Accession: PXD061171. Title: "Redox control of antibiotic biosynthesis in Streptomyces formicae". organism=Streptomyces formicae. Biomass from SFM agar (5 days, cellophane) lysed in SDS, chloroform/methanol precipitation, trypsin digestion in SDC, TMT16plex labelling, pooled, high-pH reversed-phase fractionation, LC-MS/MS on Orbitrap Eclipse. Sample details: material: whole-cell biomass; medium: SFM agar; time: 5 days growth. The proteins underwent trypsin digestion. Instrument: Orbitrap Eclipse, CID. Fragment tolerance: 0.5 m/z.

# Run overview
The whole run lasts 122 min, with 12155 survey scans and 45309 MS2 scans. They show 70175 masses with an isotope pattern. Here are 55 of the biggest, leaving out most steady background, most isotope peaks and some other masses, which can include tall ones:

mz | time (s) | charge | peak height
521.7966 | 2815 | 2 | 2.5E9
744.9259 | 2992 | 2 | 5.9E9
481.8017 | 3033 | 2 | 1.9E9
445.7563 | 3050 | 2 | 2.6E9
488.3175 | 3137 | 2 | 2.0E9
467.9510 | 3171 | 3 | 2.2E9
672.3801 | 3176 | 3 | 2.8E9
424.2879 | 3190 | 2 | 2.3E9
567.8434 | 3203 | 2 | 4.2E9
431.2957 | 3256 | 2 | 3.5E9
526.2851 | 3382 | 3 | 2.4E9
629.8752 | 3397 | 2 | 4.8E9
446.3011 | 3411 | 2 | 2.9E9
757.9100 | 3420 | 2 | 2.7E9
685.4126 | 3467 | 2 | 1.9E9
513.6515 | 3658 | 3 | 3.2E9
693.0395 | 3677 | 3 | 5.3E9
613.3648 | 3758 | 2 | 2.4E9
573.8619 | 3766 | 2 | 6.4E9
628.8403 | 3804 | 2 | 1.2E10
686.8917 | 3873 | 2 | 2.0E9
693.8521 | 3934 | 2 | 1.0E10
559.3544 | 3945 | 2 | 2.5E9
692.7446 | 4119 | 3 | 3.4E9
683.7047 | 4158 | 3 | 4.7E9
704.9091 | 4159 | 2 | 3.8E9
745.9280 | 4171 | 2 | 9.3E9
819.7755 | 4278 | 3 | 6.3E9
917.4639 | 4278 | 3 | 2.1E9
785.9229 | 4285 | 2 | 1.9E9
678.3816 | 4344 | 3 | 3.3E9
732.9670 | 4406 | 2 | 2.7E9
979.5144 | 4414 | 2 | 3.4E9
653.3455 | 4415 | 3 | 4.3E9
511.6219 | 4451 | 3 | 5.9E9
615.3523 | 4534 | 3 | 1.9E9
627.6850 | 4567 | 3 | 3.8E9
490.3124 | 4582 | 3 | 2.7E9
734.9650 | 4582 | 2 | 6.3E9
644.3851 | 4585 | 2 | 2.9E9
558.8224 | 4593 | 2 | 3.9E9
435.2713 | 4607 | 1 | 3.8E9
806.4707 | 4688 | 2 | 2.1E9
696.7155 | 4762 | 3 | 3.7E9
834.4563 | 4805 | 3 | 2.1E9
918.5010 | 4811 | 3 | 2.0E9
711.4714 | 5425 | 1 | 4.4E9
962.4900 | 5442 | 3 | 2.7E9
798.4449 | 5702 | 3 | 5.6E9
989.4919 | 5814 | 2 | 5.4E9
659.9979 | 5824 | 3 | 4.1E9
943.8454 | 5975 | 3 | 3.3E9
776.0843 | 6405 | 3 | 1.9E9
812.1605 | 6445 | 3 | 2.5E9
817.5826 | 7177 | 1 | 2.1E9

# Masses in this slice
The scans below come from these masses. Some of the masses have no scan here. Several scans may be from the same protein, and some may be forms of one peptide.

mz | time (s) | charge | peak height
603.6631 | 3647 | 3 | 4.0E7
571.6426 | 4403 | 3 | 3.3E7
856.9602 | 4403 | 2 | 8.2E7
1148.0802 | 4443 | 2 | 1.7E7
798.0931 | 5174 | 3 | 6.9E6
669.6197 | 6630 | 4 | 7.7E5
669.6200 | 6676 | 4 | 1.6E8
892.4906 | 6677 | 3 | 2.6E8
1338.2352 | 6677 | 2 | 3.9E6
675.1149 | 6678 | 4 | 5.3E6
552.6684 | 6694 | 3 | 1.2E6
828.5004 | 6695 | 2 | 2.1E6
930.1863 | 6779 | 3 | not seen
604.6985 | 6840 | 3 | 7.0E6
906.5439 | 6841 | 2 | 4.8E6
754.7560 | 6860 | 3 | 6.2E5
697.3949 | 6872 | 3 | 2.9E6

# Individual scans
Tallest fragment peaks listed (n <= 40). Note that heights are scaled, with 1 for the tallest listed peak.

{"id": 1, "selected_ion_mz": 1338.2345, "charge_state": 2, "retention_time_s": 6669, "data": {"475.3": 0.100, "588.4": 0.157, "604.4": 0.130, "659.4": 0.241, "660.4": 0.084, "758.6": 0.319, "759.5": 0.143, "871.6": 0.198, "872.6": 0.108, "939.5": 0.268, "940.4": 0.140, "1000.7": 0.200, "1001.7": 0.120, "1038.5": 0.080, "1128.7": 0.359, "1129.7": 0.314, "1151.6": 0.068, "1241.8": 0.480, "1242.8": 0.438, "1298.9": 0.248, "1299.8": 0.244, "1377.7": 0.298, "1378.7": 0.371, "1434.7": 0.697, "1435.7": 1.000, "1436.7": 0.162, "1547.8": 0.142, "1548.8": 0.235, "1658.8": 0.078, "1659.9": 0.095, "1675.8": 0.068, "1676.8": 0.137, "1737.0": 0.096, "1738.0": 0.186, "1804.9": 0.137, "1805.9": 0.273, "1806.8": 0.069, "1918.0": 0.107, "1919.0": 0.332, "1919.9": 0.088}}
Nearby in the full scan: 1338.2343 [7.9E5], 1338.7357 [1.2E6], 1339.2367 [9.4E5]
What each peak is: 604.4 [y5+]; 939.5 [y8+ +GYD]; 1038.5 [y9+ +V]; 1151.6 [y10+ +L]; 1377.7 [y12+ +PE]; 1434.7 [y13+ +G]; 1547.8 [y14+ +I]; 1675.8 [y15+ +Q]; 1804.9 [y16+ +E]; 1918.0 [y17+ +I]; 475.3 [b2+ +(tmtpro)-AV]; 588.4 [b3+ +L]; 659.4 [b4+ +A]; 758.6 [b5+ +V]; 871.6 [b6+ +I]; 1000.7 [b7+ +E]; 1128.7 [b8+ +Q]; 1241.8 [b9+ +I]; 1298.9 [b10+ +G]; 1737.0 [b14+]; 1658.8 [y15-NH3+]; 660.4 [b4+ isotope]; 759.5 [b5+ isotope]; 872.6 [b6+ isotope]; 940.4 [y8+ isotope]; 1001.7 [b7+ isotope]; 1129.7 [b8+ isotope]; 1242.8 [b9+ isotope]; 1299.8 [b10+ isotope]; 1659.9 [y15-NH3+ isotope]
Top hit: (tmtpro)-AVLAVIEQIGPELVGYDATEQR (prob. 99%)

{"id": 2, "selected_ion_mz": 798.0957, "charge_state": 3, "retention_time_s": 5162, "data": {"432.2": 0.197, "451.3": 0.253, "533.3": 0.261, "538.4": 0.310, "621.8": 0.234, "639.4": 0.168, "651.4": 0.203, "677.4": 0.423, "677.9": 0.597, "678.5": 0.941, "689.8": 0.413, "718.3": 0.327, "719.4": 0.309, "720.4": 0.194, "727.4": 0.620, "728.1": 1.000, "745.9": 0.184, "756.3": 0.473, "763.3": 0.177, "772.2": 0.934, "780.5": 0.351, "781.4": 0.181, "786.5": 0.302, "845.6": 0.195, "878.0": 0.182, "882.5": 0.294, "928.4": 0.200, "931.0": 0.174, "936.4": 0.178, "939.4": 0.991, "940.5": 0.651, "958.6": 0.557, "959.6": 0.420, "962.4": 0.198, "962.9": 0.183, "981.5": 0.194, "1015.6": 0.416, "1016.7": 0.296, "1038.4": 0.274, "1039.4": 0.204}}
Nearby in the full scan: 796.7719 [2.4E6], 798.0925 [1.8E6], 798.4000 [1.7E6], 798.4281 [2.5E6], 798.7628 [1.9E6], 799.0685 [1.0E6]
Relative to scan 1, this peptide measures about 283.19 Da lighter. The peaks in common include that scan's y8+ and y9+. Shifted by that mass: scan 1's b8+ to 845.6 (b5+ here), b9+ to 958.6 (b6+ here), b10+ to 1015.6 (b7+ here).
What each peak is: 432.2 [y3+ +EQR]; 533.3 [y4+ +T]; 882.5 [y7+ +YDA]; 939.4 [y8+ +G]; 1038.4 [y9+ +V]; 689.8 [y12++ +PEL]; 718.3 [y13++ +G]; 845.6 [b5+]; 958.6 [b6+ +I]; 1015.6 [b7+ +G]; 621.8 [b9++ +PE]; 677.9 [b10++ +L]; 727.4 [b11++ +V]; 756.3 [b12++ +G]; 931.0 [b15++ +YDA]; 981.5 [b16++ +T]; 940.5 [y8+ isotope]; 1016.7 [b7+ isotope]; 1039.4 [y9+ isotope]
Top hit: (tmtpro)-AVIEQIGPELVGYDATEQR (prob. 99%)

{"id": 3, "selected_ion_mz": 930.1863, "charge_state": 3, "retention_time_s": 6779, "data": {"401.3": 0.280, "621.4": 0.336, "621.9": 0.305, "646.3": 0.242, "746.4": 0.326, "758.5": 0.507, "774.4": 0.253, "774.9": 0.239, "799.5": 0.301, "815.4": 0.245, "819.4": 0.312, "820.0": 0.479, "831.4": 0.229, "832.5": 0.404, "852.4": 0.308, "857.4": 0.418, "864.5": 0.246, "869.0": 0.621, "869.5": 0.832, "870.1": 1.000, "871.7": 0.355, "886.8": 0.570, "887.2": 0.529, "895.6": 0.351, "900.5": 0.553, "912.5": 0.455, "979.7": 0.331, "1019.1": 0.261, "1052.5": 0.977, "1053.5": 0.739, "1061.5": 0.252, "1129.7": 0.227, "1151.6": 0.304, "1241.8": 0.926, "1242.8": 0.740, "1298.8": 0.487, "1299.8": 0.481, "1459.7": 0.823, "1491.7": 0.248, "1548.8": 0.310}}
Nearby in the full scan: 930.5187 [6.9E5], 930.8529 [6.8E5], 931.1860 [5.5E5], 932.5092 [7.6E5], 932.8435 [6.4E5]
Relative to scan 1, the neutral mass is about 113.08 Da heavier. The peaks in common include scan 1's b5+, b6+, b9+ and b10+. Shifted by that mass: scan 1's y8+ to 1052.5 (y9+ here), y9+ to 1151.6 (y10+ here).
What each peak is: 646.3 [y5+]; 832.5 [y7+ +DA]; 1052.5 [y9+ +GY]; 1151.6 [y10+ +V]; 774.4 [y14++]; 831.4 [y15++ +I]; 758.5 [b5+]; 871.7 [b6+ +I]; 1241.8 [b9+ +EQI]; 1298.8 [b10+ +G]; 819.4 [b13++ +PEL]; 869.5 [b14++ +V]; 815.4 [y7-NH3+]; 1053.5 [y9+ isotope]; 1242.8 [b9+ isotope]; 1299.8 [b10+ isotope]
Top hit: (tmtpro)-AVLAVIEQIGPELVGYDATEQRL (prob. 90%)

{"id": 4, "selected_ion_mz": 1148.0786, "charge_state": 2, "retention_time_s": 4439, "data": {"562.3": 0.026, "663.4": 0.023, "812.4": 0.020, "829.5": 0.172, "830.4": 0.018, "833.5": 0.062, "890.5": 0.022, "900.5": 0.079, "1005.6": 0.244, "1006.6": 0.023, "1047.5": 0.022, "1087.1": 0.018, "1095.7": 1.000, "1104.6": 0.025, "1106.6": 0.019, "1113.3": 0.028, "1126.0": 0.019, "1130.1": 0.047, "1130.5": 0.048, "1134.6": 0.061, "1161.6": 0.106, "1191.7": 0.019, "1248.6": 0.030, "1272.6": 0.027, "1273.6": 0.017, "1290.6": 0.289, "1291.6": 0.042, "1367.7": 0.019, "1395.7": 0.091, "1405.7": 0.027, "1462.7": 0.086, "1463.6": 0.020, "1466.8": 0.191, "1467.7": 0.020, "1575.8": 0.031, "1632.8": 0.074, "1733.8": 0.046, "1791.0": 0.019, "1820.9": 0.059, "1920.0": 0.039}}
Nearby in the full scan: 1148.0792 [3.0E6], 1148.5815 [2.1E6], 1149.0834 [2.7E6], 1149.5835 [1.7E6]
What each peak is: 829.5 [y7+]; 900.5 [y8+ +A]; 1047.5 [y9+ +F]; 1104.6 [y10+ +G]; 1161.6 [y11+ +G]; 1290.6 [y12+ +E]; 1405.7 [y13+ +D]; 1462.7 [y14+ +G]; 1575.8 [y15+ +L]; 1632.8 [y16+ +G]; 1733.8 [y17+ +T]; 1820.9 [y18+ +S]; 562.3 [b3+ +(tmtpro)-GLS]; 663.4 [b4+ +T]; 833.5 [b6+ +GL]; 890.5 [b7+ +G]; 1005.6 [b8+ +D]; 1134.6 [b9+ +E]; 1191.7 [b10+ +G]; 1248.6 [b11+ +G]; 1395.7 [b12+ +F]; 1466.8 [b13+ +A]; 1791.0 [b16+ +PNL]; 1920.0 [b17+ +E]; 812.4 [y7-NH3+]; 1272.6 [y12-H2O+]; 1106.6 [a9+]; 830.4 [y7+ isotope]; 1006.6 [b8+ isotope]; 1291.6 [y12+ isotope]; 1463.6 [y14+ isotope]; 1467.7 [b13+ isotope]
Top hit: (tmtpro)-GLSTGLGDEGGFAPNLESNR (prob. 99%)

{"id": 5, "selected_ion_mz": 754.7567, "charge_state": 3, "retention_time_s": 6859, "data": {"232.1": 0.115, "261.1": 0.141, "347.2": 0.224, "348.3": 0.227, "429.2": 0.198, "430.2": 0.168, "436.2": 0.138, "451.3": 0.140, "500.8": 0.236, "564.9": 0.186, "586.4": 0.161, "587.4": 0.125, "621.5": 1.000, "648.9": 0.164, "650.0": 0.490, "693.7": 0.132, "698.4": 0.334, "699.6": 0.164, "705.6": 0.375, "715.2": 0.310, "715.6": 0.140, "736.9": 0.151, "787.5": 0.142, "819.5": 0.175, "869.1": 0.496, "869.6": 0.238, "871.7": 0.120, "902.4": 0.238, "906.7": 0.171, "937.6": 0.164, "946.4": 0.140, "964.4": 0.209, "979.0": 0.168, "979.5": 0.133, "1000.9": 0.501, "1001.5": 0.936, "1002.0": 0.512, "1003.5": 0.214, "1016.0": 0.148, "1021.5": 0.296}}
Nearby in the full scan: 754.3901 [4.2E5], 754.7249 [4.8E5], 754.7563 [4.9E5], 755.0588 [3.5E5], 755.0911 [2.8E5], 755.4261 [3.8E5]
Against scan 1, this peptide measures about 413.21 Da lighter. The peaks in common include scan 1's b6+. Shifted by that mass: that scan's y12+ to 964.4 (y9+ here), y13+ to 1021.5 (y10+ here).
What each peak is: 964.4 [y9+]; 1021.5 [y10+ +G]; 871.7 [b6+]; 621.5 [b9++ +EQI]; 650.0 [b10++ +G]; 698.4 [b11++ +P]; 819.5 [b13++ +EL]; 869.1 [b14++ +V]; 979.0 [b16++ +GY]; 348.3 [a1+]
Top hit: (tmtpro)-AVLAVIEQIGPELVGYDAT (prob. 60%)

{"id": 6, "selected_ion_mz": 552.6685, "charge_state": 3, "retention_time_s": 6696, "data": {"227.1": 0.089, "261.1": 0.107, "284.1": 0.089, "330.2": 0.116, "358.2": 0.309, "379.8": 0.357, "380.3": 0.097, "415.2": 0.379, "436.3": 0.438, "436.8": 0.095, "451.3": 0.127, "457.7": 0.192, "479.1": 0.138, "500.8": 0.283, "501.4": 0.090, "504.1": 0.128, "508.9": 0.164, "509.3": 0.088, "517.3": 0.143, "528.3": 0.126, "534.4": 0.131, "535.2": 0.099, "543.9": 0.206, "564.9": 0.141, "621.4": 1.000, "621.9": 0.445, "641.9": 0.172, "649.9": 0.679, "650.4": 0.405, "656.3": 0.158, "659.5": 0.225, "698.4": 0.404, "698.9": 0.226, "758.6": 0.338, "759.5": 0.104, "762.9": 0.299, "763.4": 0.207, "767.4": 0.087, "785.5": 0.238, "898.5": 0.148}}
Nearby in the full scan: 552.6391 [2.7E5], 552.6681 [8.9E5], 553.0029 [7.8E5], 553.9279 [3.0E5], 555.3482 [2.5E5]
Compared with scan 1, the neutral mass is about 1019.47 Da lighter. Shared peaks include that scan's b4+ and b5+. Moved by the same mass: that scan's y12+ to 358.2 (y3+ here), y13+ to 415.2 (y4+ here), y14+ to 528.3 (y5+ here), y15+ to 656.3 (y6+ here), y16+ to 785.5 (y7+ here).
What each peak is: 261.1 [y2+ +EL]; 358.2 [y3+ +P]; 415.2 [y4+ +G]; 528.3 [y5+ +I]; 656.3 [y6+ +Q]; 785.5 [y7+ +E]; 898.5 [y8+ +I]; 659.5 [b4+]; 758.6 [b5+ +V]; 379.8 [b5++]; 436.3 [b6++ +I]; 500.8 [b7++ +E]; 564.9 [b8++ +Q]; 621.4 [b9++ +I]; 649.9 [b10++ +G]; 698.4 [b11++ +P]; 762.9 [b12++ +E]; 767.4 [y7-H2O+]; 759.5 [b5+ isotope]
Top hit: (tmtpro)-AVLAVIEQIGPEL (prob. 99%)

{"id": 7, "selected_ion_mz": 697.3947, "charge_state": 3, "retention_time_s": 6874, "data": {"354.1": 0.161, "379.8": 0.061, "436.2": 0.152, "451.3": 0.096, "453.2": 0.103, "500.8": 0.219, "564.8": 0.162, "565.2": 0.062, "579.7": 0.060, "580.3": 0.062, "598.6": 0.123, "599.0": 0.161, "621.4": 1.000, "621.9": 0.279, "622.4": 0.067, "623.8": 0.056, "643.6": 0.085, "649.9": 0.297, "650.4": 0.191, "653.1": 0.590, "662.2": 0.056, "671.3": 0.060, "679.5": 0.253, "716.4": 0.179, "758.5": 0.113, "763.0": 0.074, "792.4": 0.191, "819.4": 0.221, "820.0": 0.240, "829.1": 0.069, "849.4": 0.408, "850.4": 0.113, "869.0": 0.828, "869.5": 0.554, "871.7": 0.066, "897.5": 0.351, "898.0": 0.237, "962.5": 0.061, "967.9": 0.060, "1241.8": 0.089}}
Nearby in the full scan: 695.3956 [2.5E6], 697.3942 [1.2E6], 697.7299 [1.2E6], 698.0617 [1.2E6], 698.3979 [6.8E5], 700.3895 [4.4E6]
Relative to scan 6, the neutral mass is about 434.18 Da heavier. Shared peaks include that scan's b5+, b5++, b7++, b8++, b9++, b10++ and b12++. Moved by the same mass: that scan's y3+ to 792.4 (y7+ here), y4+ to 849.4 (y8+ here), y5+ to 962.5 (y9+ here).
What each peak is: 354.1 [y3+ +GYD]; 453.2 [y4+ +V]; 792.4 [y7+ +PEL]; 849.4 [y8+ +G]; 962.5 [y9+ +I]; 758.5 [b5+]; 379.8 [b5++]; 871.7 [b6+ +I]; 500.8 [b7++ +E]; 564.8 [b8++ +Q]; 1241.8 [b9+ +I]; 621.4 [b9++]; 649.9 [b10++ +G]; 763.0 [b12++ +PE]; 820.0 [b13++ +L]; 869.0 [b14++ +V]; 897.5 [b15++ +G]; 850.4 [y8+ isotope]
Top hit: (tmtpro)-AVLAVIEQIGPELVGYD (prob. 90%)

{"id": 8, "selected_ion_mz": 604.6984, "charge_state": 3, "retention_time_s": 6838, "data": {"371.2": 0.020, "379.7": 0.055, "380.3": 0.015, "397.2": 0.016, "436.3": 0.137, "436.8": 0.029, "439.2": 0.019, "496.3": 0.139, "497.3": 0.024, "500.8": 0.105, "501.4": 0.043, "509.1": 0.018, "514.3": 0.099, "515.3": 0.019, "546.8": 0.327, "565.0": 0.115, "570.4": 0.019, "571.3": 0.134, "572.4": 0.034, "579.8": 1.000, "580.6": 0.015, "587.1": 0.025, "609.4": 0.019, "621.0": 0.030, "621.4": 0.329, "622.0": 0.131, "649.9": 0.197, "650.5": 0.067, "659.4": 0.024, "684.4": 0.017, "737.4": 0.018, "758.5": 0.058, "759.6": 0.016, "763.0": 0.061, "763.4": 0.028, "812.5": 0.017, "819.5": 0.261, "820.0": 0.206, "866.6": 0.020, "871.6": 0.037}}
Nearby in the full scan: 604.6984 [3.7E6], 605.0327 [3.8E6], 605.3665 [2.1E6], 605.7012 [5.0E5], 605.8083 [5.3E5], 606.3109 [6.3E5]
Compared with scan 6, the neutral mass is about 156.09 Da heavier. Shared peaks include that scan's b4+, b5+, b6++, b7++, b8++, b9++, b10++ and b12++. Shifted by that mass: that scan's y3+ to 514.3 (y5+ here), y4+ to 571.3 (y6+ here).
What each peak is: 514.3 [y5+]; 571.3 [y6+ +G]; 659.4 [b4+]; 758.5 [b5+ +V]; 871.6 [b6+ +I]; 436.3 [b6++]; 500.8 [b7++ +E]; 565.0 [b8++ +Q]; 621.4 [b9++ +I]; 649.9 [b10++ +G]; 763.0 [b12++ +PE]; 819.5 [b13++ +L]; 496.3 [y5-H2O+]; 497.3 [y5-H2O+ isotope]; 515.3 [y5+ isotope]; 572.4 [y6+ isotope]; 759.6 [b5+ isotope]
Top hit: (tmtpro)-AVLAVIEQIGPELVG (prob. 90%)

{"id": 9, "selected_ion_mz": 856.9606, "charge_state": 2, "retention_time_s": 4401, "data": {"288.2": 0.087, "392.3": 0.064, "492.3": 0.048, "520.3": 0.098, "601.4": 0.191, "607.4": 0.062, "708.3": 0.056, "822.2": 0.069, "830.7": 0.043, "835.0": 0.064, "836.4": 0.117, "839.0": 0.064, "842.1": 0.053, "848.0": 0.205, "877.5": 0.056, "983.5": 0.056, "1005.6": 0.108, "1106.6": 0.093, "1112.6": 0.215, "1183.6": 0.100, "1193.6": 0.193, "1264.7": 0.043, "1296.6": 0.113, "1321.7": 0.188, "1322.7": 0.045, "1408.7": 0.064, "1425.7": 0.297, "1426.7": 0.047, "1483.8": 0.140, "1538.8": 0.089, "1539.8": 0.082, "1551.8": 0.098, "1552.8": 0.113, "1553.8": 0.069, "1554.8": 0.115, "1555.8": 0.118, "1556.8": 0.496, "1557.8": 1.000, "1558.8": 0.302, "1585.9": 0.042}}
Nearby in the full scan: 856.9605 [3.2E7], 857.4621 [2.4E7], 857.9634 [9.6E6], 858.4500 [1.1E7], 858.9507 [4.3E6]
What each peak is: 288.2 [y2+ +LR]; 601.4 [y5+ +AIE]; 877.5 [y7+ +FE]; 1005.6 [y9+ +GA]; 1106.6 [y10+ +T]; 1193.6 [y11+ +S]; 1264.7 [y12+ +A]; 1321.7 [y13+ +G]; 392.3 [b1+ +(tmtpro)-S]; 520.3 [b3+ +GA]; 607.4 [b4+ +S]; 708.3 [b5+ +T]; 836.4 [b7+ +GA]; 983.5 [b8+ +F]; 1112.6 [b9+ +E]; 1183.6 [b10+ +A]; 1296.6 [b11+ +I]; 1425.7 [b12+ +E]; 1538.8 [b13+ +L]; 1408.7 [b12-NH3+]; 492.3 [a3+]; 848.0 [precursor-H2O++]; 1322.7 [y13+ isotope]; 1426.7 [b12+ isotope]; 1539.8 [b13+ isotope]
Top hit: (tmtpro)-SGASTGAFEAIELR (prob. 99%)

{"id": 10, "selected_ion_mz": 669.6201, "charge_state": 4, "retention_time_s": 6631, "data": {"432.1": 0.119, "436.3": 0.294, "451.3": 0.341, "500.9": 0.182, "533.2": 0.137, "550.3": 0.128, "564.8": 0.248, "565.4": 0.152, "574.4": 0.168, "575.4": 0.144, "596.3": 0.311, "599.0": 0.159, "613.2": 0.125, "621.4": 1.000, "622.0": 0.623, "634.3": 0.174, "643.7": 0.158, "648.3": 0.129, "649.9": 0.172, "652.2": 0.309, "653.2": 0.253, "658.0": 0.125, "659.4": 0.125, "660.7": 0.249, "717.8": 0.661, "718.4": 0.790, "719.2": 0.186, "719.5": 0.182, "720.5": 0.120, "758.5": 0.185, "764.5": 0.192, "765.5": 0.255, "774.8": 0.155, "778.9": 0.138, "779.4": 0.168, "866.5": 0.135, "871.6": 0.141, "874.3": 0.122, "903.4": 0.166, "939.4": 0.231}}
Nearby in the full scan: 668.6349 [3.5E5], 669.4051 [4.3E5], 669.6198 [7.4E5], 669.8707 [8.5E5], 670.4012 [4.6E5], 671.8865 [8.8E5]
Same neutral mass as scan 1, in a different charge state. The peaks in common include that scan's b4+, b5+, b6+ and y8+.
What each peak is: 432.1 [y3+ +EQR]; 533.2 [y4+ +T]; 939.4 [y8+]; 717.8 [y13++]; 659.4 [b4+]; 758.5 [b5+ +V]; 871.6 [b6+ +I]
Top hit: (tmtpro)-AVLAVIEQIGPELVGYDATEQR (prob. 90%)

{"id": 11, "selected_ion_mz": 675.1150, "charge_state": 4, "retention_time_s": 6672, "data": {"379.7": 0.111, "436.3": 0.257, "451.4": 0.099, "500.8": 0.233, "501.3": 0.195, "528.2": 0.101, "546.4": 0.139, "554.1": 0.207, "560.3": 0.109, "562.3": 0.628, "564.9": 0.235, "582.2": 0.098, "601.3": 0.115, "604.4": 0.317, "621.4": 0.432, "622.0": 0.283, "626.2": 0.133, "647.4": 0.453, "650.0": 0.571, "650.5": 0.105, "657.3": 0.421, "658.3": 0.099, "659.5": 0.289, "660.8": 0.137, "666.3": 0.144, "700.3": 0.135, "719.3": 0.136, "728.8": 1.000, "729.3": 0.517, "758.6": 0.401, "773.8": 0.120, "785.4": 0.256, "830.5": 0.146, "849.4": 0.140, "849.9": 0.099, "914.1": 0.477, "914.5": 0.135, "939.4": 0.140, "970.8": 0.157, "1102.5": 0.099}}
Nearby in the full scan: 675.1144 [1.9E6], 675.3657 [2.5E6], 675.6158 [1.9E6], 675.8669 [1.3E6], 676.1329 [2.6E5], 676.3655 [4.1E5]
What each peak is: 604.4 [y5+]; 719.3 [y6+ +D]; 939.4 [y8+ +GY]; 700.3 [y12++]; 728.8 [y13++ +G]; 785.4 [y14++ +I]; 849.4 [y15++ +Q]; 914.1 [y16++ +E]; 970.8 [y17++ +I]; 659.5 [b4+]; 758.6 [b5+ +V]; 621.4 [b9++]; 650.0 [b10++ +G]; 773.8 [b12++ +PE(na)]; 830.5 [b13++ +L]
Top hit: (tmtpro)-AVLAVIEQIGPELVGYDATEQR with a sodium ion in place of a proton (+21.982 Da) (unlocalised) (prob. 40%)

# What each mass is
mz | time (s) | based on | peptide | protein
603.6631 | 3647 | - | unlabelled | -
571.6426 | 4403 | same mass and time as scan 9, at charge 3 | (tmtpro)-SGASTGAFEAIELR | eno
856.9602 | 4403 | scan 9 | (tmtpro)-SGASTGAFEAIELR | eno
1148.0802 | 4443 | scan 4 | (tmtpro)-GLSTGLGDEGGFAPNLESNR | eno
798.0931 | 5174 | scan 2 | (tmtpro)-AVIEQIGPELVGYDATEQR | eno
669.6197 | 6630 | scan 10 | (tmtpro)-AVLAVIEQIGPELVGYDATEQR | eno
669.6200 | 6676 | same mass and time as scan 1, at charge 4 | (tmtpro)-AVLAVIEQIGPELVGYDATEQR | eno
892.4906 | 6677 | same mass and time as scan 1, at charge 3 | (tmtpro)-AVLAVIEQIGPELVGYDATEQR | eno
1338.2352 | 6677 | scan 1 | (tmtpro)-AVLAVIEQIGPELVGYDATEQR | eno
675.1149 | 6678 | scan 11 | (tmtpro)-AVLAVIEQIGPELVGYDATEQR and a sodium ion in place of a proton (+21.982 Da), position not fixed by the fragments (only a guess) | eno, if the peptide is right
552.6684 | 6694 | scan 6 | (tmtpro)-AVLAVIEQIGPEL | eno
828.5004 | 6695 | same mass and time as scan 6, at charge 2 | (tmtpro)-AVLAVIEQIGPEL | eno
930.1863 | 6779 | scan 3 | (tmtpro)-AVLAVIEQIGPELVGYDATEQRL | eno
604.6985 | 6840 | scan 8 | (tmtpro)-AVLAVIEQIGPELVG | eno
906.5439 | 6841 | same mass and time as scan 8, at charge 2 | (tmtpro)-AVLAVIEQIGPELVG | eno
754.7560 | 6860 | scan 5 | (tmtpro)-AVLAVIEQIGPELVGYDAT (uncertain) | eno, if the peptide is right
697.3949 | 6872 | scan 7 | (tmtpro)-AVLAVIEQIGPELVGYD | eno

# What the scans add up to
- Scans 1, 2, 3, 4, 6, 7, 8, 9 and 10: 8 peptides of Enolase (eno, A0A291Q9C5). These scans cover residues 39-52, 67-89 and 197-216 of its 426 residues. Scans 5 and 11 may belong here too.